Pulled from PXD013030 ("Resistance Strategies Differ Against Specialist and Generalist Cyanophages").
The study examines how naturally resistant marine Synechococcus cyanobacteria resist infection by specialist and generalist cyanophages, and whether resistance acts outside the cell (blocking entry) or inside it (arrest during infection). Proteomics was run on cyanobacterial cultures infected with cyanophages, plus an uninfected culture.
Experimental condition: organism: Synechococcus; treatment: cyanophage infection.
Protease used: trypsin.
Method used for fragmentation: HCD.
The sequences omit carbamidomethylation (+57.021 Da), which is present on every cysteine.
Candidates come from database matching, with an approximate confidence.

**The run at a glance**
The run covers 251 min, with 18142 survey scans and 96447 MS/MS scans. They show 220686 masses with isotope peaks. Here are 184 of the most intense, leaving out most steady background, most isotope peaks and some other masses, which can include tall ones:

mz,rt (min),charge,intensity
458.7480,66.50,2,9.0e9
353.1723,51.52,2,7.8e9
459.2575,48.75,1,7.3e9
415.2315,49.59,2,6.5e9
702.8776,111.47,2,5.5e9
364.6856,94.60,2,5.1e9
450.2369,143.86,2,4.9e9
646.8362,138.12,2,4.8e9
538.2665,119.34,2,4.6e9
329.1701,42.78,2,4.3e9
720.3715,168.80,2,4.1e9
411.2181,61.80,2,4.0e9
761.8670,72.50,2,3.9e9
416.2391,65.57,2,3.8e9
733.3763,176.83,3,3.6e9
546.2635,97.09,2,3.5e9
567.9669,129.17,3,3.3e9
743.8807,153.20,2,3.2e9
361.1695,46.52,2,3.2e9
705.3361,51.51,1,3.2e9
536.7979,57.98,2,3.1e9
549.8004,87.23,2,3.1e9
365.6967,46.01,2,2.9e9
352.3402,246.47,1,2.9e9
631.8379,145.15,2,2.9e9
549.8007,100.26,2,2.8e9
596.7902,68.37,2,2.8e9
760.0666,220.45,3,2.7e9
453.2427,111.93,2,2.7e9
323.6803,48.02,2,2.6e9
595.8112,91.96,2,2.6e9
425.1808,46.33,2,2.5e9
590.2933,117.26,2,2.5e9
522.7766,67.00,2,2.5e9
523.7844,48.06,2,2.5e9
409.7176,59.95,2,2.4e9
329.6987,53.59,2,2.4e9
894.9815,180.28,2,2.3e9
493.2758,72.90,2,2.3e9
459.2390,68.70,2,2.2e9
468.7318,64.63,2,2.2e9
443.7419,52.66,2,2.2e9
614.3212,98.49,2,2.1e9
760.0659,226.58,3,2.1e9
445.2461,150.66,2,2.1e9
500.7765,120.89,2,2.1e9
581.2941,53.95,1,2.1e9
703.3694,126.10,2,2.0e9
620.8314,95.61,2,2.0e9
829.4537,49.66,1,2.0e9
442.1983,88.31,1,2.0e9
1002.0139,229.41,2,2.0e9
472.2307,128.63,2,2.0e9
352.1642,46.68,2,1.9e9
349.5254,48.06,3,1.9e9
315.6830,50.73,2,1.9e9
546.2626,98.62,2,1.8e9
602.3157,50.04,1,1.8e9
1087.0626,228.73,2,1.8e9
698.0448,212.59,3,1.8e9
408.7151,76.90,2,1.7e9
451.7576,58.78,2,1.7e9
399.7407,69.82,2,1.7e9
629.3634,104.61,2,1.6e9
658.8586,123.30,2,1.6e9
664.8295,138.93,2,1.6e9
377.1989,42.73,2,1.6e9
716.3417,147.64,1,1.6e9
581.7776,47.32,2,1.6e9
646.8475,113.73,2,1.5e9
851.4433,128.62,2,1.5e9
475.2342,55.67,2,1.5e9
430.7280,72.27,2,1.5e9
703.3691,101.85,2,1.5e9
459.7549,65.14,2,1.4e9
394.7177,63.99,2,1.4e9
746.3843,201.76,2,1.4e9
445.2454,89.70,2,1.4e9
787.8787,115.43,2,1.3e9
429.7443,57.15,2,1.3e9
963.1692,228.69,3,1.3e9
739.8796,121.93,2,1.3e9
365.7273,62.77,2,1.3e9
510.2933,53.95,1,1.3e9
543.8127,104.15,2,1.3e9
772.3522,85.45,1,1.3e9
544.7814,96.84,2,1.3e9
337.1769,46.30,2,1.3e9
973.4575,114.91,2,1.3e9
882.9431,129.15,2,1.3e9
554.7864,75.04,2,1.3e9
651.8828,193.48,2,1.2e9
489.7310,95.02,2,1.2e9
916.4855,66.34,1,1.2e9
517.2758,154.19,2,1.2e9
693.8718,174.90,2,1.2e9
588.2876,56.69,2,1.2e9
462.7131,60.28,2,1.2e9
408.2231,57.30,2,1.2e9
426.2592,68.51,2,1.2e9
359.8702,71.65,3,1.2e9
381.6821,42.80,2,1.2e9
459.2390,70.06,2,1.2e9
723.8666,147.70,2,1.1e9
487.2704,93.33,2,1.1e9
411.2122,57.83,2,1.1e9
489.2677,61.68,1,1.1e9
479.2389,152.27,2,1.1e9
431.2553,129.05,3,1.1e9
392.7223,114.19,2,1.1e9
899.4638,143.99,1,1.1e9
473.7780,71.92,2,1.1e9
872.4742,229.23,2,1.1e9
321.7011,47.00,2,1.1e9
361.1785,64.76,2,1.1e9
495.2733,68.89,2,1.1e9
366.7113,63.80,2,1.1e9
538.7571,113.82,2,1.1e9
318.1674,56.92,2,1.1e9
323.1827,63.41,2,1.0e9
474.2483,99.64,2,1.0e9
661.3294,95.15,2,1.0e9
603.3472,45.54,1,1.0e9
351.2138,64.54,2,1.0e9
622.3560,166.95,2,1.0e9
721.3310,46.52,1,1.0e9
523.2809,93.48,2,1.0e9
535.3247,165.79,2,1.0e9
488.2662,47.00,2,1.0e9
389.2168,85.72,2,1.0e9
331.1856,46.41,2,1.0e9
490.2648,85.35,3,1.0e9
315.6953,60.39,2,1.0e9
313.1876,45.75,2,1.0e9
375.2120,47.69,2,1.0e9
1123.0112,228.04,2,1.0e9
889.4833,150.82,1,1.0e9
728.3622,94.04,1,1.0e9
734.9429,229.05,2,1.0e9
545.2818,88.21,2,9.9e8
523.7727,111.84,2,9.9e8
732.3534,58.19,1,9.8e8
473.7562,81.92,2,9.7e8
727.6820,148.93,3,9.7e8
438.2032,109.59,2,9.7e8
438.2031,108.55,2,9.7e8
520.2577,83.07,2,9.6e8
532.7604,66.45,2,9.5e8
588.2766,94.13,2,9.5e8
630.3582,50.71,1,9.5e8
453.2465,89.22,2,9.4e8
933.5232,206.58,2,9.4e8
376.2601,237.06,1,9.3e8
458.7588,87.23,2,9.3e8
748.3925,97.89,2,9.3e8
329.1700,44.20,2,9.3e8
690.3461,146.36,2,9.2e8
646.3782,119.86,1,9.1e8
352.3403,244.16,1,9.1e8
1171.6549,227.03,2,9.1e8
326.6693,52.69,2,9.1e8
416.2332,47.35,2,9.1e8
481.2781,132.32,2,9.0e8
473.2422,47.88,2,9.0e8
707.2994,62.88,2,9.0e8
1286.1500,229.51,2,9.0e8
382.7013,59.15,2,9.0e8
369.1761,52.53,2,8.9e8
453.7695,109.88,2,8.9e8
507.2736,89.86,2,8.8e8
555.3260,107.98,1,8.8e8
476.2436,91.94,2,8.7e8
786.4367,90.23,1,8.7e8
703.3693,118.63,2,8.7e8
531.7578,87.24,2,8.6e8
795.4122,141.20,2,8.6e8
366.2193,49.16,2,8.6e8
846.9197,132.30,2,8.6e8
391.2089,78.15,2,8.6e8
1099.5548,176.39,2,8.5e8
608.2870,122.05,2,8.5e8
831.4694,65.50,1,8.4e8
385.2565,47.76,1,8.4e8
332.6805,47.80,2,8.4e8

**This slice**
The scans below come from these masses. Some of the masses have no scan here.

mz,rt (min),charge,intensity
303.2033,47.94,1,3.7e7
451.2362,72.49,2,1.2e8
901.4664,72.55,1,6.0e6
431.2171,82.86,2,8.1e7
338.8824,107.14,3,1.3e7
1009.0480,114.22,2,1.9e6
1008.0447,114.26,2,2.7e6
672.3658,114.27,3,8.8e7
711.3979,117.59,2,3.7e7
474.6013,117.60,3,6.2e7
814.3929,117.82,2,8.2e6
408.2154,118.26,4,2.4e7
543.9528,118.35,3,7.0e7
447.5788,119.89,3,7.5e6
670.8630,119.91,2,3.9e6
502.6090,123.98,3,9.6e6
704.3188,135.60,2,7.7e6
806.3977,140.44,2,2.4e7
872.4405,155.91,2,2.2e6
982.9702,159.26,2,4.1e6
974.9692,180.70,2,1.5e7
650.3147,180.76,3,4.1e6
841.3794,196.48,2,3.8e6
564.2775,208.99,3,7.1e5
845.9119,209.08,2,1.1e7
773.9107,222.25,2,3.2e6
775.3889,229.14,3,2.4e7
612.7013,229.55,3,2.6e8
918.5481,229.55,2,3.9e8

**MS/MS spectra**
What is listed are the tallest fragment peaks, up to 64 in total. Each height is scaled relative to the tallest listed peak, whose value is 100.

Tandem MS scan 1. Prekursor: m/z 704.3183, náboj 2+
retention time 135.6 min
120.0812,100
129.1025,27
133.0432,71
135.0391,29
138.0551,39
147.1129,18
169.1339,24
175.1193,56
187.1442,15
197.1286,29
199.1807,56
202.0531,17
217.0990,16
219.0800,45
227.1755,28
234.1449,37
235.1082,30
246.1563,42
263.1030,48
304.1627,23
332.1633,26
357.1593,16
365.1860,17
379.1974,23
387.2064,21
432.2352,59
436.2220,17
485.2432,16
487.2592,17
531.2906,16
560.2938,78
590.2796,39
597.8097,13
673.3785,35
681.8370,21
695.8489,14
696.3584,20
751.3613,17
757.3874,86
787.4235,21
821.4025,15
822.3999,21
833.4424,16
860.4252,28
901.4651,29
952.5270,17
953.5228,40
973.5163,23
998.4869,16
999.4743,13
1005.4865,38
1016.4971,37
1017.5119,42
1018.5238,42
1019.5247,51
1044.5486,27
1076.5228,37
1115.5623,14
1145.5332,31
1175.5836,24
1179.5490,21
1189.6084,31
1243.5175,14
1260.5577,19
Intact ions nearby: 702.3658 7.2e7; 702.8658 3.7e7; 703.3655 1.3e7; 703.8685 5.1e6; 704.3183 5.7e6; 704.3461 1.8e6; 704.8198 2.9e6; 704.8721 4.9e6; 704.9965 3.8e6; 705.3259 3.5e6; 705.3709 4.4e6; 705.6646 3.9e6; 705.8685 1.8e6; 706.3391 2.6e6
Possible identities:
#1 FDEDNNIQWAR, probability 99%
Assignments:
* 120.0812 = F immonium
* 175.1193 = y1
* 235.1082 = a2
* 246.1563 = y2
* 263.1030 = b2
* 432.2352 = y3
* 560.2938 = y4
* 673.3785 = y5
* 787.4235 = y6
* 901.4651 = y7
* 998.4869 = y8-H2O
* 999.4743 = y8-NH3
* 1016.4971 = y8
* 1145.5332 = y9
* 1260.5577 = y10

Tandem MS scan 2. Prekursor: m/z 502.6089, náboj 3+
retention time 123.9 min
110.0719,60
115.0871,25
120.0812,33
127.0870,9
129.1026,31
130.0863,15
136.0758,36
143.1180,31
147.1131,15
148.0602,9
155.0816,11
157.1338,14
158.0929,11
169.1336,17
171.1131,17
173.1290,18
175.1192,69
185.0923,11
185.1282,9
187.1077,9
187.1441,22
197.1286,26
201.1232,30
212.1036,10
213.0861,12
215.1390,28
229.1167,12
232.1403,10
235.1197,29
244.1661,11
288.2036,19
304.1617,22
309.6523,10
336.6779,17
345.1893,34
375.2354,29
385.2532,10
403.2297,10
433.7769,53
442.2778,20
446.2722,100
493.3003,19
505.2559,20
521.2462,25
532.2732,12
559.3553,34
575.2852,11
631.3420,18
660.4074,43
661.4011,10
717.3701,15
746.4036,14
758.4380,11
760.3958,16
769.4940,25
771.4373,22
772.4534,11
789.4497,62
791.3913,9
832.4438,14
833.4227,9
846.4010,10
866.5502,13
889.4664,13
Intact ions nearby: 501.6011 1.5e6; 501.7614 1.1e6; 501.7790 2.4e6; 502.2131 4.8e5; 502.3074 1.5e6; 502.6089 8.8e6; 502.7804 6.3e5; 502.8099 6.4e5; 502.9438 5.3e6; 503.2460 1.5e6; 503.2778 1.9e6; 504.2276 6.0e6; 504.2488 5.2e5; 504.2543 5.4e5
Possible identities:
#1 GPTHQPVETLASLR, probability 65%
#2 GPTHQPVETIASLR, probability 30%
Assignments (best match):
* 110.0719 = H immonium
* 127.0870 = a2
* 155.0816 = b2
* 158.0929 = y1-NH3
* 175.1192 = y1
* 288.2036 = y2
* 309.6523 = b6++
* 375.2354 = y3
* 446.2722 = y4
* 521.2462 = b5
* 559.3553 = y5
* 660.4074 = y6
* 717.3701 = b7
* 771.4373 = y7-H2O
* 789.4497 = y7
* 846.4010 = b8

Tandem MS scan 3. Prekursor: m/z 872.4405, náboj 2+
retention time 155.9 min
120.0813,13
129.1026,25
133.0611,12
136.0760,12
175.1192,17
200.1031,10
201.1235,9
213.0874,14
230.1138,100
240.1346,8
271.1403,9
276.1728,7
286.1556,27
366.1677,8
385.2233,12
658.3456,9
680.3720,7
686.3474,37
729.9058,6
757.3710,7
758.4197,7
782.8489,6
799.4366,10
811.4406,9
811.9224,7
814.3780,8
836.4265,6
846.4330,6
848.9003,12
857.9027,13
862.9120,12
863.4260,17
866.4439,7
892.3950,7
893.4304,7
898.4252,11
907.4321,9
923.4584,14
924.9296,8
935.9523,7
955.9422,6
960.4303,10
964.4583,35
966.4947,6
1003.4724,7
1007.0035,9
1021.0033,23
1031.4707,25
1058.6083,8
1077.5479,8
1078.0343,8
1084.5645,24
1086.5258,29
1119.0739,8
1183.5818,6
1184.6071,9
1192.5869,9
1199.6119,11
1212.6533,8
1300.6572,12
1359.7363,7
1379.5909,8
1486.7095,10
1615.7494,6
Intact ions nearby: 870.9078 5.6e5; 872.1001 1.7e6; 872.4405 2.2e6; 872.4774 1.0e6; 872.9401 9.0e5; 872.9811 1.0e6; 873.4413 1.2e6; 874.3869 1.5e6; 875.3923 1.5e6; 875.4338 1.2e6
Possible identities:
#1 KEDATIYSEVFATNR, probability 90%
Assignments:
* 120.0813 = F immonium
* 136.0760 = Y immonium
* 175.1192 = y1
* 240.1346 = b2-H2O
* 658.3456 = b6
* 686.3474 = y12++
* 836.4265 = y7
* 863.4260 = precursor-H2O++
* 923.4584 = y8
* 1086.5258 = y9
* 1199.6119 = y10
* 1300.6572 = y11
* 1486.7095 = y13
* 1615.7494 = y14

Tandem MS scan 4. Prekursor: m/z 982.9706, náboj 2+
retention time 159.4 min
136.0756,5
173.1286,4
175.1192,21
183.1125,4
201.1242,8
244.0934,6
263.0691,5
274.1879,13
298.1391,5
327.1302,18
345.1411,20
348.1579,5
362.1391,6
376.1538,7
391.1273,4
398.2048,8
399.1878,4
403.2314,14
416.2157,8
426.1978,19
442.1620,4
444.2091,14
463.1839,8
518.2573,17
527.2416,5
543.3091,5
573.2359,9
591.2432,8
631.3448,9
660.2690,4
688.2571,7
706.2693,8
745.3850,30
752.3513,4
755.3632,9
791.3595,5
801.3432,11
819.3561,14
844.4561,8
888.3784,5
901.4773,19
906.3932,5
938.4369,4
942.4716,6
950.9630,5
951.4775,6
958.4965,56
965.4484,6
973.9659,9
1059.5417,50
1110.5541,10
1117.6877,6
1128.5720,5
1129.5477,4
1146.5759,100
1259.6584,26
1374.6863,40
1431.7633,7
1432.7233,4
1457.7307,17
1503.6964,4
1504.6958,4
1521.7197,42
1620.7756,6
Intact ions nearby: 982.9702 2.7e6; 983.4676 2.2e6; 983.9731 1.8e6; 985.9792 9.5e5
Possible identities:
#1 GADTVM[+15.9949]DLSTGGVNLDEVR, probability 99%
Assignments:
* 173.1286 = internal TV-CO
* 175.1192 = y1
* 183.1125 = internal TV-H2O
* 201.1242 = internal TV
* 244.0934 = b3
* 263.0691 = internal M[+15.9949]D
* 274.1879 = y2
* 327.1302 = b4-H2O
* 345.1411 = b4
* 348.1579 = internal TVM[+15.9949]
* 362.1391 = internal VM[+15.9949]D
* 376.1538 = internal M[+15.9949]DL
* 403.2314 = y3
* 416.2157 = a5
* 426.1978 = b5-H2O
* 444.2091 = b5
* 463.1839 = internal DTVM[+15.9949]
* 518.2573 = y4
* 573.2359 = b6-H2O
* 591.2432 = b6
* 631.3448 = y5
* 688.2571 = b7-H2O
* 706.2693 = b7
* 745.3850 = y6
* 755.3632 = b8-CH4SO
* 791.3595 = a8
* 801.3432 = b8-H2O
* 819.3561 = b8
* 844.4561 = y7
* 888.3784 = b9-H2O
* 901.4773 = y8
* 906.3932 = b9
* 950.9630 = precursor-CH4SO++
* 958.4965 = y9
* 973.9659 = precursor-H2O++
* 1059.5417 = y10
* 1128.5720 = y11-H2O
* 1129.5477 = y11-NH3
* 1146.5759 = y11
* 1259.6584 = y12
* 1374.6863 = y13
* 1457.7307 = y14-CH4SO
* 1504.6958 = y14-NH3
* 1521.7197 = y14

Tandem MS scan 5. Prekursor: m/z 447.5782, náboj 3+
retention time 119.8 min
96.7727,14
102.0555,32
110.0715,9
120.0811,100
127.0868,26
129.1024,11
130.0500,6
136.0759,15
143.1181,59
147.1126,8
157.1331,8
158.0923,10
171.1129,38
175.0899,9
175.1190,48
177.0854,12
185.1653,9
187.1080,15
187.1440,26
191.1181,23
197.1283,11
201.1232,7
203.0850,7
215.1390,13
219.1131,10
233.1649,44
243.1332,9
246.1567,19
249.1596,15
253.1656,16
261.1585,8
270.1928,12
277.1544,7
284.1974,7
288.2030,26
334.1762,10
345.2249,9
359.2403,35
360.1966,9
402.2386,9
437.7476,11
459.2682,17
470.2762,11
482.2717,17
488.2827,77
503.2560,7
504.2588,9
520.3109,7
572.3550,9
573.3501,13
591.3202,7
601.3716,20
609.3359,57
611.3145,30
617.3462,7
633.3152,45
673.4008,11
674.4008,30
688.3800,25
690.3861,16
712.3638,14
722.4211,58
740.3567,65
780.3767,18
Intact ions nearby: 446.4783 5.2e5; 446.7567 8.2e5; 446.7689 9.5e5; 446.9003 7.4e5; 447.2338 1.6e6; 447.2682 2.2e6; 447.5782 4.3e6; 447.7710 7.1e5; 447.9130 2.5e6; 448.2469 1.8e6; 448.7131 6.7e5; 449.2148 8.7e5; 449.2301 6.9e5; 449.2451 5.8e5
Possible identities:
#1 LRPDEEIELAR, probability 99%
Assignments:
* 102.0555 = E immonium
* 127.0868 = b2-NH3++
* 158.0923 = y1-NH3
* 175.1190 = y1
* 246.1567 = y2
* 253.1656 = b2-NH3
* 270.1928 = b2
* 359.2403 = y3
* 470.2762 = y4-H2O
* 482.2717 = b4
* 488.2827 = y4
* 601.3716 = y5
* 611.3145 = b5
* 712.3638 = a6
* 740.3567 = b6

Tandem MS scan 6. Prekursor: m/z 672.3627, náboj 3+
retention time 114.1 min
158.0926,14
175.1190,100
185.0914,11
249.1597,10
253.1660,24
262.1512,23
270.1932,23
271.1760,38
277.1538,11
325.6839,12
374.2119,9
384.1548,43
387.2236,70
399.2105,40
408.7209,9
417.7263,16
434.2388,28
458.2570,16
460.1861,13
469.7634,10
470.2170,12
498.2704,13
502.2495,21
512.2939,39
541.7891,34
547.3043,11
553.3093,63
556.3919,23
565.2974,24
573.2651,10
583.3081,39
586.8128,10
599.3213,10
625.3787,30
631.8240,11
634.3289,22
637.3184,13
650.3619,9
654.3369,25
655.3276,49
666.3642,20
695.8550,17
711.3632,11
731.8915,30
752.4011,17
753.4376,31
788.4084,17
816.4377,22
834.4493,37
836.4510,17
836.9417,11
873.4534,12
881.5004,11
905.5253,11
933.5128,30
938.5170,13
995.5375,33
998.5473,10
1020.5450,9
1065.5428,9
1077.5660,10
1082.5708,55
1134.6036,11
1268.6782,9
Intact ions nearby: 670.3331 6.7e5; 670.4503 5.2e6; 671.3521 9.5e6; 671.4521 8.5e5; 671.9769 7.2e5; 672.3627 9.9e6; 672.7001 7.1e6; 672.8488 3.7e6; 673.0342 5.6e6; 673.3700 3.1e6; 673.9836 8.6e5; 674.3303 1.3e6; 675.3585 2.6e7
Possible identities:
#1 LRPGEPPSVSGGQQLLHSR, probability 90%
Assignments:
* 158.0926 = y1-NH3
* 175.1190 = y1
* 185.0914 = internal PS
* 253.1660 = b2-NH3
* 262.1512 = y2
* 270.1932 = b2
* 277.1538 = b5++
* 325.6839 = b6++
* 374.2119 = b7++
* 399.2105 = y3
* 408.7209 = b8-H2O++
* 417.7263 = b8++
* 458.2570 = b9-H2O++
* 469.7634 = y8++
* 498.2704 = y9++
* 512.2939 = y4
* 541.7891 = y10++
* 553.3093 = b5
* 625.3787 = y5
* 631.8240 = b13++
* 650.3619 = b6
* 666.3642 = precursor-H2O+++
* 695.8550 = b14++
* 731.8915 = y14++
* 752.4011 = b15++
* 753.4376 = y6
* 816.4377 = b8-H2O
* 834.4493 = b8
* 873.4534 = y17++
* 881.5004 = y7
* 905.5253 = a9
* 933.5128 = b9
* 938.5170 = y8
* 995.5375 = y9
* 1020.5450 = b10
* 1065.5428 = y10-NH3
* 1077.5660 = b11
* 1082.5708 = y10
* 1134.6036 = b12
* 1268.6782 = y12

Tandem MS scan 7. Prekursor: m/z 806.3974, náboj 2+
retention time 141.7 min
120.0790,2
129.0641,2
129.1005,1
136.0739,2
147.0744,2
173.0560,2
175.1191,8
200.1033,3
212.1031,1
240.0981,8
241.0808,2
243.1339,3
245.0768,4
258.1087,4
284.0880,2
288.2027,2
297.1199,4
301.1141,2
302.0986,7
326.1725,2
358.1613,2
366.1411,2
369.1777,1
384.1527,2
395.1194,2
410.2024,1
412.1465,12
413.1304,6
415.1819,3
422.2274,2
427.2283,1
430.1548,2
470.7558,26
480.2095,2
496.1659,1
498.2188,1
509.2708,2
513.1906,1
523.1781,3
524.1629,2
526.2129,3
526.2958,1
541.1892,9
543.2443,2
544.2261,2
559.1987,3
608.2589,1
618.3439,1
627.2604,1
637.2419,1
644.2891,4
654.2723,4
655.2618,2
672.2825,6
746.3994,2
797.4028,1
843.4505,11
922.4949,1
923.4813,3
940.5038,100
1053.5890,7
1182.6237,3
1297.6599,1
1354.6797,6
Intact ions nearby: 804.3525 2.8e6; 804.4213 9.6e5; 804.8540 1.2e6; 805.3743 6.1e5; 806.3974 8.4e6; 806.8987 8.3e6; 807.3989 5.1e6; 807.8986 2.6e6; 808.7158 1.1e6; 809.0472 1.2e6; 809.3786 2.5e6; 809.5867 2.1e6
Possible identities:
#1 EQGDELPPGANMVVR, probability 99%
Assignments:
* 173.0560 = internal GD
* 175.1191 = y1
* 240.0981 = b2-H2O
* 241.0808 = b2-NH3
* 243.1339 = internal EL
* 245.0768 = internal DE
* 258.1087 = b2
* 284.0880 = internal GDE-H2O
* 297.1199 = b3-H2O
* 301.1141 = internal QGD
* 302.0986 = internal GDE
* 358.1613 = internal DEL
* 412.1465 = b4-H2O
* 413.1304 = b4-NH3
* 415.1819 = internal GDEL
* 422.2274 = y8++
* 430.1548 = b4
* 470.7558 = y9++
* 541.1892 = b5-H2O
* 559.1987 = b5
* 618.3439 = y5
* 644.2891 = a6
* 654.2723 = b6-H2O
* 655.2618 = b6-NH3
* 672.2825 = b6
* 746.3994 = y7
* 843.4505 = y8
* 923.4813 = y9-NH3
* 940.5038 = y9
* 1053.5890 = y10
* 1182.6237 = y11
* 1297.6599 = y12
* 1354.6797 = y13

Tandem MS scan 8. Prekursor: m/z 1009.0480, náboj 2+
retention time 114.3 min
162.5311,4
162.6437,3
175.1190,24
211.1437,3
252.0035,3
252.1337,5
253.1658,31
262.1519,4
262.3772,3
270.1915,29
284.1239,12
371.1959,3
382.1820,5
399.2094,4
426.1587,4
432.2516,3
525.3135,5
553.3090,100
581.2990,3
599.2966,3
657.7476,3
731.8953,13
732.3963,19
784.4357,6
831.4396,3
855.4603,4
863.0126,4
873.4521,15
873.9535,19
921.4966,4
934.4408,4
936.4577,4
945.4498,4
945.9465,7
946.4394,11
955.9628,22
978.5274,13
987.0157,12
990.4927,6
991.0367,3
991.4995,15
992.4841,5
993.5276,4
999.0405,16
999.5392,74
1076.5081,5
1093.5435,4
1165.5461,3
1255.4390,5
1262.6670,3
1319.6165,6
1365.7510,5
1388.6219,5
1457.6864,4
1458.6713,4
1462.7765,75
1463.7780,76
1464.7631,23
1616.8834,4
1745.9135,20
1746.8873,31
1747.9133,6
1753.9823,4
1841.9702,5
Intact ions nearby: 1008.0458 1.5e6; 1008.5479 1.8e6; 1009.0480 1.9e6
Possible identities:
#1 LRPGEPPSVSGGQQLLHSR with an M+2 precursor, probability 90%
Assignments:
* 175.1190 = y1
* 253.1658 = b2-NH3
* 262.1519 = y2
* 270.1915 = b2
* 284.1239 = internal PGE
* 371.1959 = internal PSVS
* 382.1820 = y3-NH3
* 399.2094 = y3
* 525.3135 = a5
* 553.3090 = b5
* 731.8953 = y14++
* 732.3963 = y14++ iso1
* 873.4521 = y17++
* 873.9535 = y17++ iso1
* 921.4966 = y8-NH3
* 978.5274 = y9-NH3
* 999.0405 = precursor-H2O++
* 999.5392 = precursor-NH3++
* 1262.6670 = b13
* 1462.7765 = y14
* 1463.7780 = y14 iso1
* 1616.8834 = b16
* 1745.9135 = y17

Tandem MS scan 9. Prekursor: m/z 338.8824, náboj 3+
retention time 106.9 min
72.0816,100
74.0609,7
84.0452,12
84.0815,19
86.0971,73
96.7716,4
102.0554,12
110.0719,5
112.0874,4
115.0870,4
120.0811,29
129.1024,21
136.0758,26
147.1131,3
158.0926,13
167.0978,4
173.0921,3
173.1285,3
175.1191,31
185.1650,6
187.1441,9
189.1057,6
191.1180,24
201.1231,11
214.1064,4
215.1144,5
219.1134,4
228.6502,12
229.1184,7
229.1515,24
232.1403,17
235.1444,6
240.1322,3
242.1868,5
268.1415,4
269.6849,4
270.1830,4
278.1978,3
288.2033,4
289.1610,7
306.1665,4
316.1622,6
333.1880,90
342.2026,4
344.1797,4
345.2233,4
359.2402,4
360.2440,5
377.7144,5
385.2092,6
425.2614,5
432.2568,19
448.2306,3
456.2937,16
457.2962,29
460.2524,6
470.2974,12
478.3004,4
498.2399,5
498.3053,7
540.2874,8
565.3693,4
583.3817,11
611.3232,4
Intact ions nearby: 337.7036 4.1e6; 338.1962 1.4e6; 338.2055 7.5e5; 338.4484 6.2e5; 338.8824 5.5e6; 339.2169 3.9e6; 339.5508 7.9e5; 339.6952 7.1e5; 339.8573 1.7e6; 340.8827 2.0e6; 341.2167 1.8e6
Possible identities:
#1 LVKELREK, probability 60%
Assignments:
* 72.0816 = V immonium
* 74.0609 = y1++
* 84.0452 = E-H2O immonium
* 84.0815 = K-NH3 immonium
* 86.0971 = L/I immonium
* 102.0554 = E immonium
* 112.0874 = R-NH3 immonium
* 129.1024 = y1-H2O
* 147.1131 = y1
* 185.1650 = a2
* 432.2568 = y3
* 470.2974 = b4
* 565.3693 = b5-H2O
* 583.3817 = b5

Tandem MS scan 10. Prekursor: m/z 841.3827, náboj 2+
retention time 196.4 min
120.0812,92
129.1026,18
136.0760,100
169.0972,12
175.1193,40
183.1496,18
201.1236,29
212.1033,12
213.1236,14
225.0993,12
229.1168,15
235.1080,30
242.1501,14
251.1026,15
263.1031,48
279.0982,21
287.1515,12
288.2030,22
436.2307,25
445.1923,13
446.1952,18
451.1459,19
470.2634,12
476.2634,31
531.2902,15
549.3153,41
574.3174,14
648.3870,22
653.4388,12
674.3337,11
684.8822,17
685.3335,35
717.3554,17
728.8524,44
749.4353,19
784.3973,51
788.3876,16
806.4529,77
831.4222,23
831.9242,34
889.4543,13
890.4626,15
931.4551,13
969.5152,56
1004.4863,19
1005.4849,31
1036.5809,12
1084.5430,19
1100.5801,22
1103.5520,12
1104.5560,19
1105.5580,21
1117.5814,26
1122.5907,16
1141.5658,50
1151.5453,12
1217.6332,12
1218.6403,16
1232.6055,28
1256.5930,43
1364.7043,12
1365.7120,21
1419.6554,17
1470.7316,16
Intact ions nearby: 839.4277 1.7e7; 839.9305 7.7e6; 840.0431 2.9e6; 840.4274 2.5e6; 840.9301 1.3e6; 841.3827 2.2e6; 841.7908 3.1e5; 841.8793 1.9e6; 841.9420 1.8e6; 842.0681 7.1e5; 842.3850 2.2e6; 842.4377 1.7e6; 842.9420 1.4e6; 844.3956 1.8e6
Possible identities:
#1 FDYDGDYGTVLNRF, probability 99%
Assignments:
* 120.0812 = F immonium
* 136.0760 = Y immonium
* 201.1236 = internal TV
* 235.1080 = a2
* 251.1026 = internal DY-CO
* 263.1031 = b2
* 279.0982 = internal DY
* 436.2307 = y3
* 451.1459 = internal DYDG
* 549.3153 = y4
* 648.3870 = y5
* 749.4353 = y6
* 806.4529 = y7
* 969.5152 = y8
* 1084.5430 = y9
* 1141.5658 = y10
* 1256.5930 = y11
* 1419.6554 = y12

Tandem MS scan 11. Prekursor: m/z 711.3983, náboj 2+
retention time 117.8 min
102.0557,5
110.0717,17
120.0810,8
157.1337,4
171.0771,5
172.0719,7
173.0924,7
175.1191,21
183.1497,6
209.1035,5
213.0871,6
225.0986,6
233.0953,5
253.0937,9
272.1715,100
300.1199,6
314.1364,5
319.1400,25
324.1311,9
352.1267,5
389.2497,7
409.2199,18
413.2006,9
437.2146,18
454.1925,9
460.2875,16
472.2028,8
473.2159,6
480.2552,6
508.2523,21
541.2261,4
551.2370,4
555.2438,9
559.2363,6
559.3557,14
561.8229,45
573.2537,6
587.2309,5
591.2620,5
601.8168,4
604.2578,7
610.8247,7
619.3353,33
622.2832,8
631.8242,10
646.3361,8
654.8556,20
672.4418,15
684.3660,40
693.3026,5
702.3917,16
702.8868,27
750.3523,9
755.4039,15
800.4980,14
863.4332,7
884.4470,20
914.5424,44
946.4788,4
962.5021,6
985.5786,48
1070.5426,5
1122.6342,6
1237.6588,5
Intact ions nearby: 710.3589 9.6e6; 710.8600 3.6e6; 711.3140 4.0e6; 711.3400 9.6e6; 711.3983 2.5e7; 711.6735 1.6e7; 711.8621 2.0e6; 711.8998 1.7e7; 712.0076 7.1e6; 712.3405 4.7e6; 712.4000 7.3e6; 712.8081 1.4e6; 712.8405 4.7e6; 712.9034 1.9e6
Possible identities:
#1 IADHANQLVATIR, probability 99%
Assignments:
* 110.0717 = H immonium
* 157.1337 = a2
* 173.0924 = internal AT
* 175.1191 = y1
* 209.1035 = internal HA
* 225.0986 = internal DH-CO
* 253.0937 = internal DH
* 324.1311 = internal ADH
* 389.2497 = y3
* 409.2199 = a4
* 437.2146 = b4
* 460.2875 = y4
* 480.2552 = a5
* 508.2523 = b5
* 559.3557 = y5
* 561.8229 = y10++
* 610.8247 = y11-NH3++
* 619.3353 = y11++
* 646.3361 = y12-NH3++
* 654.8556 = y12++
* 672.4418 = y6
* 702.3917 = precursor-H2O++
* 702.8868 = precursor-NH3++
* 750.3523 = b7
* 800.4980 = y7
* 863.4332 = b8
* 914.5424 = y8
* 962.5021 = b9
* 985.5786 = y9
* 1122.6342 = y10
* 1237.6588 = y11

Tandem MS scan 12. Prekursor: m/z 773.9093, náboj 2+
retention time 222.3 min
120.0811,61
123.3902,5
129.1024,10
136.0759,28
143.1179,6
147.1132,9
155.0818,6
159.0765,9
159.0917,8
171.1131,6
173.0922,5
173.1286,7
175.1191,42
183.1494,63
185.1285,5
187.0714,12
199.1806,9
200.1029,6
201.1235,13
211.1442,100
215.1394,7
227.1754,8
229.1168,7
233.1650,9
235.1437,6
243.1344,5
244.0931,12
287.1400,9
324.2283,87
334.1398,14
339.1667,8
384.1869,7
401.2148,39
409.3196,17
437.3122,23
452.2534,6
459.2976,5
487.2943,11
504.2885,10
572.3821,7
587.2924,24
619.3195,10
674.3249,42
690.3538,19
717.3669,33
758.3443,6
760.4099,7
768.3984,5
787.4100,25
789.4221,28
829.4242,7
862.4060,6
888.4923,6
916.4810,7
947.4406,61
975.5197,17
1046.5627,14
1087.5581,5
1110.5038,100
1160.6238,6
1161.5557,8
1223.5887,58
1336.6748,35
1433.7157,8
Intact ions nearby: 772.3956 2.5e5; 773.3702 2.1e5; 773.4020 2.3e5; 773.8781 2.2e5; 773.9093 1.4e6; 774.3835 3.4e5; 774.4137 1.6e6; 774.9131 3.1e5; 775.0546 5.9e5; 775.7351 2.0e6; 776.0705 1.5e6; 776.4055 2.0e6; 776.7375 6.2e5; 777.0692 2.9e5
Possible identities:
#1 LPLLYCLSWPER, probability 70%
#2 LPILYCLSWPER, probability 30%
Assignments (best match):
* 136.0759 = Y immonium
* 159.0917 = W immonium
* 173.1286 = internal LS-CO
* 175.1191 = y1
* 183.1494 = a2
* 199.1806 = internal LL-CO
* 201.1235 = internal LS
* 211.1442 = b2
* 227.1754 = internal LL
* 324.2283 = b3
* 384.1869 = y3-NH3
* 401.2148 = y3
* 409.3196 = a4
* 437.3122 = b4
* 487.2943 = internal PLLY
* 587.2924 = y4
* 674.3249 = y5
* 717.3669 = y11++
* 760.4099 = b6
* 787.4100 = y6
* 947.4406 = y7
* 1110.5038 = y8
* 1223.5887 = y9
* 1336.6748 = y10
* 1433.7157 = y11

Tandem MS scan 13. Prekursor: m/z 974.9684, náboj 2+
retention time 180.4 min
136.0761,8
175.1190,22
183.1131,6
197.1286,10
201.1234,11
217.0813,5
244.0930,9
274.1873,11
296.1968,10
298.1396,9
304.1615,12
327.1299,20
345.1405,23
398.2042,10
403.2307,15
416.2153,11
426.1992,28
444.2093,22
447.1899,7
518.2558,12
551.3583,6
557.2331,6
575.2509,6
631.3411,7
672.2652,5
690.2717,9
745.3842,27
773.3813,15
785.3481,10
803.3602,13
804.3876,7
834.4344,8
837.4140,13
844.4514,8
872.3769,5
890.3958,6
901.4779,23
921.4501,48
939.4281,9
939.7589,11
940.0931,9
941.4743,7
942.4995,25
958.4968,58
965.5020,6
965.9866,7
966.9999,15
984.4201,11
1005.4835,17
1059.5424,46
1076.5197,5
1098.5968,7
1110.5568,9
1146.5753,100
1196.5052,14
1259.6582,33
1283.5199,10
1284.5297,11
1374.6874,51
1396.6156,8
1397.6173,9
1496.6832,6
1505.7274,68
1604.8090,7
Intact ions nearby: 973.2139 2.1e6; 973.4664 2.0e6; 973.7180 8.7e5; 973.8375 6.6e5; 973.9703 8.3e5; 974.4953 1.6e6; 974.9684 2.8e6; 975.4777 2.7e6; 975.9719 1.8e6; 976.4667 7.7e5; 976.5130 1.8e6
Relative to scan 4, the neutral mass is about 16.00 Da lighter. The peaks in common include scan 4's y6, y7, y8, y9, y10, y11, y12 and y13. Shifted by that mass: scan 4's b6 to 575.2509, b7 to 690.2717, b8 to 803.3602, b9 to 890.3958, y14 to 1505.7274.
Possible identities:
#1 GADTVMDLSTGGVNLDEVR, probability 99%
Assignments:
* 175.1190 = y1
* 183.1131 = internal TV-H2O
* 201.1234 = internal TV
* 217.0813 = internal DT
* 244.0930 = b3
* 274.1873 = y2
* 327.1299 = b4-H2O
* 345.1405 = b4
* 403.2307 = y3
* 416.2153 = a5
* 426.1992 = b5-H2O
* 444.2093 = b5
* 447.1899 = internal DTVM
* 518.2558 = y4
* 575.2509 = b6
* 631.3411 = y5
* 672.2652 = b7-H2O
* 690.2717 = b7
* 745.3842 = y6
* 785.3481 = b8-H2O
* 803.3602 = b8
* 844.4514 = y7
* 872.3769 = b9-H2O
* 890.3958 = b9
* 901.4779 = y8
* 941.4743 = y9-NH3
* 958.4968 = y9
* 1059.5424 = y10
* 1146.5753 = y11
* 1259.6582 = y12
* 1374.6874 = y13
* 1505.7274 = y14
* 1604.8090 = y15

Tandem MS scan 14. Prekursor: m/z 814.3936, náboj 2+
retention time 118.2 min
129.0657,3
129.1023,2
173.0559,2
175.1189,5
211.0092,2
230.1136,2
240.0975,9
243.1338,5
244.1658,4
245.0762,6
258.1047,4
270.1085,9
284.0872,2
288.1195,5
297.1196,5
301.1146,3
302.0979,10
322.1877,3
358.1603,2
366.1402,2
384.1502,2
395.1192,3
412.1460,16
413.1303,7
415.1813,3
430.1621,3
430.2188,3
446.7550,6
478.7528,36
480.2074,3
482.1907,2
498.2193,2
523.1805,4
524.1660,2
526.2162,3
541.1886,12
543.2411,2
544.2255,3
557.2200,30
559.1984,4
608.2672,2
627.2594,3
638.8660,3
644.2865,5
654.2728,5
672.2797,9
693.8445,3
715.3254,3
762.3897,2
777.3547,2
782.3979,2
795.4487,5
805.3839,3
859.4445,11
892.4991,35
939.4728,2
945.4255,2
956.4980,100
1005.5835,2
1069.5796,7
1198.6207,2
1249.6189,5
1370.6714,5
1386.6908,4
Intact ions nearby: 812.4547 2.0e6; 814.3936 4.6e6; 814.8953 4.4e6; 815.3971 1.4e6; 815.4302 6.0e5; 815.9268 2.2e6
Compared with scan 7, the neutral mass is about 15.99 Da heavier. Shared peaks include scan 7's b2, b4, b5, b6 and y1. Moved by the same mass, divided by the ion's charge: scan 7's y7 to 762.3897, y8 to 859.4445, y9 to 956.4980, y9++ to 478.7528, y10 to 1069.5796.
Possible identities:
#1 EQGDELPPGANM[+15.9949]VVR, probability 99%
Assignments:
* 129.0657 = internal GA
* 173.0559 = internal GD
* 175.1189 = y1
* 230.1136 = a2
* 240.0975 = b2-H2O
* 243.1338 = internal EL
* 245.0762 = internal DE
* 258.1047 = b2
* 284.0872 = internal GDE-H2O
* 297.1196 = b3-H2O
* 301.1146 = internal QGD
* 302.0979 = internal GDE
* 358.1603 = internal DEL
* 412.1460 = b4-H2O
* 413.1303 = b4-NH3
* 415.1813 = internal GDEL
* 430.1621 = b4
* 446.7550 = y9-CH4SO++
* 478.7528 = y9++
* 541.1886 = b5-H2O
* 559.1984 = b5
* 644.2865 = a6
* 654.2728 = b6-H2O
* 672.2797 = b6
* 762.3897 = y7
* 795.4487 = y8-CH4SO
* 805.3839 = precursor-H2O++
* 859.4445 = y8
* 892.4991 = y9-CH4SO
* 939.4728 = y9-NH3
* 956.4980 = y9
* 1005.5835 = y10-CH4SO
* 1069.5796 = y10
* 1198.6207 = y11
* 1370.6714 = y13

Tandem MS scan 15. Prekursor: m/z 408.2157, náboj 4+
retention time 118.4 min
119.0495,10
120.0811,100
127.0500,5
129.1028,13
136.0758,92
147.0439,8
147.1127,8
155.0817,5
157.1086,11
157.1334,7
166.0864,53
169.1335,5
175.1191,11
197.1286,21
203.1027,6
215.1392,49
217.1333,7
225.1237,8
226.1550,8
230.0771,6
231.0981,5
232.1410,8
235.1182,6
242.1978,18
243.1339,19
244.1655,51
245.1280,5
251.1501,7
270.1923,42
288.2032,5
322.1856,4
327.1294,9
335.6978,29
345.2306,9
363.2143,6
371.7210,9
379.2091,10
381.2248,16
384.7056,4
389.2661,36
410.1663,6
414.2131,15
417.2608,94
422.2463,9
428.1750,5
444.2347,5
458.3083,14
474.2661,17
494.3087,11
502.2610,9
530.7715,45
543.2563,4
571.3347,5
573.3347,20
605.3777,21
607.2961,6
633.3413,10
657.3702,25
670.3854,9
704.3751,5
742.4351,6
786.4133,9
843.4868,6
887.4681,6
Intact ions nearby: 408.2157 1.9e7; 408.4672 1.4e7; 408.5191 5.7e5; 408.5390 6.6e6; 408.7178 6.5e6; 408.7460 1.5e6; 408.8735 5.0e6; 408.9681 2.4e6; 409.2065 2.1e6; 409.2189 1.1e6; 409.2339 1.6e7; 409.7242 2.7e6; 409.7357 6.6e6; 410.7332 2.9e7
Possible identities:
#1 RIFPGGDTEYLHPK, probability 99%
Assignments:
* 120.0811 = F immonium
* 129.1028 = y1-H2O
* 136.0758 = Y immonium
* 147.1127 = y1
* 155.0817 = internal PG
* 203.1027 = internal TE-CO
* 217.1333 = internal FP-CO
* 226.1550 = y2-H2O
* 230.0771 = internal GGD
* 231.0981 = internal TE
* 235.1182 = internal HP
* 242.1978 = a2
* 244.1655 = y2
* 245.1280 = internal FP
* 251.1501 = internal LH
* 270.1923 = b2
* 327.1294 = internal PGGD
* 363.2143 = y3-H2O
* 381.2248 = y3
* 384.7056 = y6-H2O++
* 389.2661 = a3
* 414.2131 = internal YLH
* 417.2608 = b3
* 428.1750 = internal PGGDT
* 444.2347 = y7++
* 494.3087 = y4
* 543.2563 = internal EYLH
* 571.3347 = b5
* 607.2961 = y11++
* 657.3702 = y5
* 786.4133 = y6
* 887.4681 = y7

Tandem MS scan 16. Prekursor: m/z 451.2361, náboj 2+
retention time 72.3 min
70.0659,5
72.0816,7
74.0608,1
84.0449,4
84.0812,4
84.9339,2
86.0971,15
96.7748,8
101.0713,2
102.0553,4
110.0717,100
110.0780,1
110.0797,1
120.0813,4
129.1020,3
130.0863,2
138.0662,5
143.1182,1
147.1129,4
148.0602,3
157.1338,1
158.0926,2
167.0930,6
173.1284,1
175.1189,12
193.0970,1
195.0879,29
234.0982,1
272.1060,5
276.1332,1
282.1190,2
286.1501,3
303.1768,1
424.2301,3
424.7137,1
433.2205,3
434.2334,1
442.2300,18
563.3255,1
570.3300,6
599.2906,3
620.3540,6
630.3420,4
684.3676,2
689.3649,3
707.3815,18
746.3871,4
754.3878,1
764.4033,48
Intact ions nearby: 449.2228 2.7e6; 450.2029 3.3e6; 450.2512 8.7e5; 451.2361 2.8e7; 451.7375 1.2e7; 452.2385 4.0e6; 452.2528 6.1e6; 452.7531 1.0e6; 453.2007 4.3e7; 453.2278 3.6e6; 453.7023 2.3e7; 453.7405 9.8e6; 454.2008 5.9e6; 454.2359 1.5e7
Possible identities:
#1 HGSGLFQR, probability 99%
Assignments:
* 84.0449 = Q-NH3 immonium
* 86.0971 = L/I immonium
* 101.0713 = Q immonium
* 110.0717 = H immonium
* 120.0813 = F immonium
* 158.0926 = y1-NH3
* 167.0930 = a2
* 175.1189 = y1
* 195.0879 = b2
* 276.1332 = internal FQ
* 282.1190 = b3
* 286.1501 = y2-NH3
* 303.1768 = y2
* 433.2205 = y3-NH3
* 442.2300 = precursor-H2O++
* 563.3255 = y4
* 599.2906 = b6
* 620.3540 = y5
* 689.3649 = y6-H2O
* 707.3815 = y6
* 746.3871 = y7-H2O
* 764.4033 = y7

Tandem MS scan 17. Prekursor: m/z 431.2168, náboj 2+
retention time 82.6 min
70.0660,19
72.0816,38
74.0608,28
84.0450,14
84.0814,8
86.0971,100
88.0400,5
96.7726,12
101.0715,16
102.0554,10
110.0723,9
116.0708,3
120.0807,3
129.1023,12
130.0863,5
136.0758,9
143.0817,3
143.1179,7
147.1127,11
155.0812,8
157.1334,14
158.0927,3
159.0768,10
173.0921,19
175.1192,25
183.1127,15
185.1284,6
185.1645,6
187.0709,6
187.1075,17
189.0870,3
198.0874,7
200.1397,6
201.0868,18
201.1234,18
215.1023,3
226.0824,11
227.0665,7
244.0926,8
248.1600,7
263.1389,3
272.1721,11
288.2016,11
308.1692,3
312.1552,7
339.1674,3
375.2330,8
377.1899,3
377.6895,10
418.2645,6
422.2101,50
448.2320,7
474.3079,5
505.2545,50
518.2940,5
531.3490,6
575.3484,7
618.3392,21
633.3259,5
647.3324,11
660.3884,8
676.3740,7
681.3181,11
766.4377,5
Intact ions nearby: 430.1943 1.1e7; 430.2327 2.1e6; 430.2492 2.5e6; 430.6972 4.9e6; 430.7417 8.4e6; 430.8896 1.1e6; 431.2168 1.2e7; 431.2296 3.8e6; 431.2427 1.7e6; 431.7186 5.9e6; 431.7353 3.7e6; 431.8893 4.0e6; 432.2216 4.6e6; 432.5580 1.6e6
Possible identities:
#1 QDIGCLR, probability 99%
Assignments:
* 84.0450 = Q-NH3 immonium
* 86.0971 = L/I immonium
* 88.0400 = D immonium
* 101.0715 = a1
* 158.0927 = y1-NH3
* 175.1192 = y1
* 226.0824 = b2-H2O
* 227.0665 = b2-NH3
* 244.0926 = b2
* 288.2016 = y2
* 339.1674 = b3-H2O
* 422.2101 = precursor-H2O++
* 448.2320 = y3
* 505.2545 = y4
* 618.3392 = y5

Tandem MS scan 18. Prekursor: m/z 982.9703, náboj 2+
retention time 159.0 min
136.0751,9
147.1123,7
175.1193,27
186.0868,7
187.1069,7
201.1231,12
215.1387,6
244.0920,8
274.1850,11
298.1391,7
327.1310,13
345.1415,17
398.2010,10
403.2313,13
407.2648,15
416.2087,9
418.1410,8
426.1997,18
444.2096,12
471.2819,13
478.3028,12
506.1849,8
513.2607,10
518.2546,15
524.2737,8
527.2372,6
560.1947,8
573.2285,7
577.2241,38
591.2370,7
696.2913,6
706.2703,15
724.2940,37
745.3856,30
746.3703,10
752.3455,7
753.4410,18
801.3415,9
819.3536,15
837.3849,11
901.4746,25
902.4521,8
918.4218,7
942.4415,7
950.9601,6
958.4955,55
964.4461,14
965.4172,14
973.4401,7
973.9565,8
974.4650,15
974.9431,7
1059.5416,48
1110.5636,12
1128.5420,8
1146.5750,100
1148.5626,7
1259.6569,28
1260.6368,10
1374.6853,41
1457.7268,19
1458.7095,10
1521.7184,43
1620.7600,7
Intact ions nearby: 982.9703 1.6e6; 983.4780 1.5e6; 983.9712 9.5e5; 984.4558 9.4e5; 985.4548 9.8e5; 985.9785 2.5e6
The same precursor as scan 4 and at about the same time. Recurring here: scan 4's y6, y8, y9, y10, y11, y12, y13 and y14.
Possible identities:
#1 GADTVM[+15.9949]DLSTGGVNLDEVR, probability 99%
Assignments:
* 175.1193 = y1
* 201.1231 = internal TV
* 244.0920 = b3
* 274.1850 = y2
* 327.1310 = b4-H2O
* 345.1415 = b4
* 403.2313 = y3
* 426.1997 = b5-H2O
* 444.2096 = b5
* 518.2546 = y4
* 573.2285 = b6-H2O
* 591.2370 = b6
* 706.2703 = b7
* 745.3856 = y6
* 801.3415 = b8-H2O
* 819.3536 = b8
* 901.4746 = y8
* 950.9601 = precursor-CH4SO++
* 958.4955 = y9
* 973.9565 = precursor-H2O++
* 974.4650 = precursor-H2O++ iso1
* 1059.5416 = y10
* 1146.5750 = y11
* 1259.6569 = y12
* 1374.6853 = y13
* 1457.7268 = y14-CH4SO
* 1521.7184 = y14

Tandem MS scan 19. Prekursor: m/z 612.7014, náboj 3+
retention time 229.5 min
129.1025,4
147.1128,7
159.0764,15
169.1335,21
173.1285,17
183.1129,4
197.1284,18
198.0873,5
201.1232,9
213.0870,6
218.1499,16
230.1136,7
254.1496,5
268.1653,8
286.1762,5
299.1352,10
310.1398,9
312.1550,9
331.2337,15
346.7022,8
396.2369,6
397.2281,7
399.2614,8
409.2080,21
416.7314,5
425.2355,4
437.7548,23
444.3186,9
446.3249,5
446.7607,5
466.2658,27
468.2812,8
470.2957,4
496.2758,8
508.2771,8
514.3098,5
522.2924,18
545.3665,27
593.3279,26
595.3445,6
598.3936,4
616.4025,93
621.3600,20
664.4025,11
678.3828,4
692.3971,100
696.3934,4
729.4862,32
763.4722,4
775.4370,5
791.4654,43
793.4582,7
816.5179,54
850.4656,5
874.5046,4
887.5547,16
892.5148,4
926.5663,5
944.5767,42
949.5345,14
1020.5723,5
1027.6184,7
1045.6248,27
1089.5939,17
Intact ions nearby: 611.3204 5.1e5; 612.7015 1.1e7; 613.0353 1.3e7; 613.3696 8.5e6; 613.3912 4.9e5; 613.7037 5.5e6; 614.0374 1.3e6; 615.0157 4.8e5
Possible identities:
#1 VPPDVLAVTGASLATLLAK, probability 95%
Assignments:
* 129.1025 = y1-H2O
* 147.1128 = y1
* 159.0764 = internal TG
* 169.1335 = a2
* 197.1284 = b2
* 201.1232 = y2-NH3
* 213.0870 = internal PD
* 218.1499 = y2
* 230.1136 = internal TGA
* 268.1653 = internal LAT-H2O
* 286.1762 = internal LAT
* 310.1398 = internal PPD
* 312.1550 = internal PDV
* 331.2337 = y3
* 399.2614 = internal LATL
* 409.2080 = b4
* 444.3186 = y4
* 496.2758 = internal PDVLA
* 508.2771 = b5
* 514.3098 = y11-H2O++
* 522.2924 = internal PPDVL
* 545.3665 = y5
* 593.3279 = internal PPDVLA
* 595.3445 = internal PDVLAV
* 598.3936 = y6-H2O
* 616.4025 = y6
* 621.3600 = b6
* 664.4025 = a7
* 692.3971 = b7
* 729.4862 = y7
* 763.4722 = a8
* 791.4654 = b8
* 816.5179 = y8
* 874.5046 = b9-H2O
* 887.5547 = y9
* 892.5148 = b9
* 926.5663 = y10-H2O
* 944.5767 = y10
* 949.5345 = b10
* 1020.5723 = b11
* 1027.6184 = y11-H2O
* 1045.6248 = y11
* 1089.5939 = b12-H2O

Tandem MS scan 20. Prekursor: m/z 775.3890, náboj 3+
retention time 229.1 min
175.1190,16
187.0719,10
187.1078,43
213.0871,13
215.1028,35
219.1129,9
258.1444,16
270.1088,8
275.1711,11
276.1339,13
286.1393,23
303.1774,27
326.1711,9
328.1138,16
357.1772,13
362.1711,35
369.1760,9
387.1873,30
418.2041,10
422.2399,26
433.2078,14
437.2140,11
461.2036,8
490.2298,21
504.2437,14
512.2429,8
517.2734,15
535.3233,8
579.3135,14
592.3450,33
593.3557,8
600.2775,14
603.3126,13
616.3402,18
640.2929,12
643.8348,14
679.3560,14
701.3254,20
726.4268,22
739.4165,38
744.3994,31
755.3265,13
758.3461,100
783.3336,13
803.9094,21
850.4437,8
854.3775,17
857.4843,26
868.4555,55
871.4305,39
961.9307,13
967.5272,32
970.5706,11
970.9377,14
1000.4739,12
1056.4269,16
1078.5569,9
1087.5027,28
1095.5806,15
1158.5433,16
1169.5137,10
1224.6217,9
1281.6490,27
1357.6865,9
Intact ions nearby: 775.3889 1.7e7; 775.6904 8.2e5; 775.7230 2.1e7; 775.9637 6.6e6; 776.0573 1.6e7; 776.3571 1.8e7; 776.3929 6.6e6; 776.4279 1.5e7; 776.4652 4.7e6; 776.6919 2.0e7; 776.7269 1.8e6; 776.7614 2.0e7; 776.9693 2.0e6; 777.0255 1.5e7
Possible identities: not identified

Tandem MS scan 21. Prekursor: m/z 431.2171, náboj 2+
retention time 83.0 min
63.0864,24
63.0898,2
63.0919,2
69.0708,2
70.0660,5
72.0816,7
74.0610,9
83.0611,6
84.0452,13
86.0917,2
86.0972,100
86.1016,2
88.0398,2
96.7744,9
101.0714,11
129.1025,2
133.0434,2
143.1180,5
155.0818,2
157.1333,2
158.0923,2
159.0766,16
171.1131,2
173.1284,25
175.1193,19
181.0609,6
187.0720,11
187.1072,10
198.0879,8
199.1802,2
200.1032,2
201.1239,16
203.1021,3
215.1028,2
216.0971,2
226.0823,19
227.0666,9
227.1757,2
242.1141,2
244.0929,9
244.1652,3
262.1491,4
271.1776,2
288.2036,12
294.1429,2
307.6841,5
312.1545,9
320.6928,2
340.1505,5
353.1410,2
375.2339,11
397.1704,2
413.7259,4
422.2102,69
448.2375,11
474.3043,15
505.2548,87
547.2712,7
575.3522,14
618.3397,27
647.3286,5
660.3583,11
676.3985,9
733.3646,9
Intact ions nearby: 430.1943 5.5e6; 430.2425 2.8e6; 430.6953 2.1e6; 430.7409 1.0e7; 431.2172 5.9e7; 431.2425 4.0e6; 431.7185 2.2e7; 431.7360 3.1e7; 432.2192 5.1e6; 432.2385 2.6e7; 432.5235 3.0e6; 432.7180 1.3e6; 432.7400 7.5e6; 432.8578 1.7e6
The same precursor as scan 17 and at about the same time. The peaks in common include that scan's b2, y1, y2, y3, y4 and y5.
Possible identities:
#1 QDIGCLR, probability 99%
Assignments:
* 84.0452 = Q-NH3 immonium
* 86.0972 = L/I immonium
* 88.0398 = D immonium
* 101.0714 = a1
* 133.0434 = C(cam) immonium
* 143.1180 = internal IG-CO
* 158.0923 = y1-NH3
* 171.1131 = internal IG
* 175.1193 = y1
* 216.0971 = a2
* 226.0823 = b2-H2O
* 227.0666 = b2-NH3
* 244.0929 = b2
* 271.1776 = y2-NH3
* 288.2036 = y2
* 340.1505 = b3-NH3
* 397.1704 = b4-NH3
* 422.2102 = precursor-H2O++
* 448.2375 = y3
* 505.2548 = y4
* 618.3397 = y5
* 733.3646 = y6

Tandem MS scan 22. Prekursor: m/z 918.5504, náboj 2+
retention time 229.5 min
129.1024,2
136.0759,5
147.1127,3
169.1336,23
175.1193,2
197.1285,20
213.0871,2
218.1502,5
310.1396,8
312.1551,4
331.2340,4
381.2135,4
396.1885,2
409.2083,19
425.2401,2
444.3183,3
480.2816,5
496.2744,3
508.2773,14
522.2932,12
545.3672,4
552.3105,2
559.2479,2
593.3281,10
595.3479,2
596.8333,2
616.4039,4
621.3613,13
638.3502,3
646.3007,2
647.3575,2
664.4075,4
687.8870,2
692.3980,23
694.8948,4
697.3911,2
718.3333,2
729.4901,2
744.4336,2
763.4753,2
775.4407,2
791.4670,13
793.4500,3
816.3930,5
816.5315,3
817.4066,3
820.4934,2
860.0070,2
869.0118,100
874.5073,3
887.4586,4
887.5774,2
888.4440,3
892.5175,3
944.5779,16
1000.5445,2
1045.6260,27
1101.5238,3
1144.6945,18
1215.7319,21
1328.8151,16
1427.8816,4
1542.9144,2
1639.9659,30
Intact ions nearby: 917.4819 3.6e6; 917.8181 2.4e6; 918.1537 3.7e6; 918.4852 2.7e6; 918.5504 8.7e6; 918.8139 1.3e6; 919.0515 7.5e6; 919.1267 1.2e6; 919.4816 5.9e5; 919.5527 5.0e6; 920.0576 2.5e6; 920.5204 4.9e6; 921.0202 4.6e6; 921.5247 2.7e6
Same neutral mass as scan 19, in a different charge state and at about the same time. The peaks in common include that scan's y2, y3, y4, y5, y6, y7, y10 and y11.
Possible identities:
#1 VPPDVLAVTGASLATLLAK, probability 99%
Assignments:
* 129.1024 = y1-H2O
* 147.1127 = y1
* 169.1336 = a2
* 197.1285 = b2
* 213.0871 = internal PD
* 218.1502 = y2
* 310.1396 = internal PPD
* 312.1551 = internal PDV
* 331.2340 = y3
* 381.2135 = a4
* 409.2083 = b4
* 425.2401 = internal PDVL
* 444.3183 = y4
* 480.2816 = a5
* 496.2744 = internal PDVLA
* 508.2773 = b5
* 522.2932 = internal PPDVL
* 545.3672 = y5
* 593.3281 = internal PPDVLA
* 595.3479 = internal PDVLAV
* 616.4039 = y6
* 621.3613 = b6
* 664.4075 = a7
* 692.3980 = b7
* 729.4901 = y7
* 763.4753 = a8
* 791.4670 = b8
* 820.4934 = y17++
* 860.0070 = y18-H2O++
* 869.0118 = y18++
* 874.5073 = b9-H2O
* 892.5175 = b9
* 944.5779 = y10
* 1045.6260 = y11
* 1144.6945 = y12
* 1215.7319 = y13
* 1328.8151 = y14
* 1427.8816 = y15
* 1542.9144 = y16
* 1639.9659 = y17

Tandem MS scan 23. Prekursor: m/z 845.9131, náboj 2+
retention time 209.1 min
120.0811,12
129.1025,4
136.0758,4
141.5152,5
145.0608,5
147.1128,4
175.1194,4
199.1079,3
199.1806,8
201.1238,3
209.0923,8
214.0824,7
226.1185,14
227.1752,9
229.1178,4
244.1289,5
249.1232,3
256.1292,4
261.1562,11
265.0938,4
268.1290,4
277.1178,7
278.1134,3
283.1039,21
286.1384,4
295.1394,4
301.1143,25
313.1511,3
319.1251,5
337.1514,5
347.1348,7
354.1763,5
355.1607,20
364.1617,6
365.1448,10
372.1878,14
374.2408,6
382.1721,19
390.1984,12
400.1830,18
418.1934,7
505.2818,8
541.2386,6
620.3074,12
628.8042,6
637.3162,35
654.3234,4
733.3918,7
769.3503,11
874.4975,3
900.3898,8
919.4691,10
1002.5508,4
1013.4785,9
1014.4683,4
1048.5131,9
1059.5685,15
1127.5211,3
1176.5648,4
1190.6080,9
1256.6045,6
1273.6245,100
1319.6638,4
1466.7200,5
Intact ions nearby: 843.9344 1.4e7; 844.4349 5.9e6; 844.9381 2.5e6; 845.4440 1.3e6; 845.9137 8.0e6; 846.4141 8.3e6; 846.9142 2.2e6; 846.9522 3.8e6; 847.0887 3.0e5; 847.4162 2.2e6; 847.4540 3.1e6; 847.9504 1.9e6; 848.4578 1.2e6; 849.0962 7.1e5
Possible identities:
#1 GSSSVPQEWLDMINK, probability 99%
Assignments:
* 129.1025 = y1-H2O
* 145.0608 = b2
* 147.1128 = y1
* 201.1238 = internal LD-CO
* 214.0824 = b3-H2O
* 226.1185 = internal PQ
* 229.1178 = internal LD
* 244.1289 = y2-NH3
* 261.1562 = y2
* 301.1143 = b4-H2O
* 319.1251 = b4
* 337.1514 = internal PQE-H2O
* 355.1607 = internal PQE
* 374.2408 = y3
* 390.1984 = a5
* 400.1830 = b5-H2O
* 418.1934 = b5
* 505.2818 = y4
* 541.2386 = internal PQEW
* 620.3074 = y5
* 628.8042 = y10-NH3++
* 637.3162 = y10++
* 654.3234 = internal PQEWL
* 733.3918 = y6
* 769.3503 = internal PQEWLD
* 919.4691 = y7
* 1048.5131 = y8
* 1176.5648 = y9
* 1256.6045 = y10-NH3
* 1273.6245 = y10

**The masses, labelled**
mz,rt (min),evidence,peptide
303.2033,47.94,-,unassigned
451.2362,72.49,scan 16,HGSGLFQR
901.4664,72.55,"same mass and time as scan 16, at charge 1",HGSGLFQR
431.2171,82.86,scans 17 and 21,QDIGCLR
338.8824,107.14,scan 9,LVKELREK (uncertain)
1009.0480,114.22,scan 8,LRPGEPPSVSGGQQLLHSR with an M+2 precursor
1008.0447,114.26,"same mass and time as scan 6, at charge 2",LRPGEPPSVSGGQQLLHSR
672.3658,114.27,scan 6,LRPGEPPSVSGGQQLLHSR
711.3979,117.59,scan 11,IADHANQLVATIR
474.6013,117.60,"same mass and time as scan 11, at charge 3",IADHANQLVATIR
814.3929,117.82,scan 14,EQGDELPPGANM[+15.9949]VVR
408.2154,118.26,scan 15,RIFPGGDTEYLHPK
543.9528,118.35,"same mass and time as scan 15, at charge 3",RIFPGGDTEYLHPK
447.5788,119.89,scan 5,LRPDEEIELAR
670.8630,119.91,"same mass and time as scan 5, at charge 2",LRPDEEIELAR
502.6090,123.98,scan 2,GPTHQPVETLASLR (I or L uncertain)
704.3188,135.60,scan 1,FDEDNNIQWAR
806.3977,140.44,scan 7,EQGDELPPGANMVVR
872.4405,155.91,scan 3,KEDATIYSEVFATNR
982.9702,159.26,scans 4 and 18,GADTVM[+15.9949]DLSTGGVNLDEVR
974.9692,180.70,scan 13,GADTVMDLSTGGVNLDEVR
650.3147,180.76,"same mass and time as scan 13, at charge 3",GADTVMDLSTGGVNLDEVR
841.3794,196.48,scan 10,FDYDGDYGTVLNRF
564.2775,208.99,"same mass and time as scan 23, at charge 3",GSSSVPQEWLDMINK
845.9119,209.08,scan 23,GSSSVPQEWLDMINK
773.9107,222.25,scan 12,LPLLYCLSWPER (I or L uncertain)
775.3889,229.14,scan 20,unassigned
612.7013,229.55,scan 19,VPPDVLAVTGASLATLLAK
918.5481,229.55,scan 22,VPPDVLAVTGASLATLLAK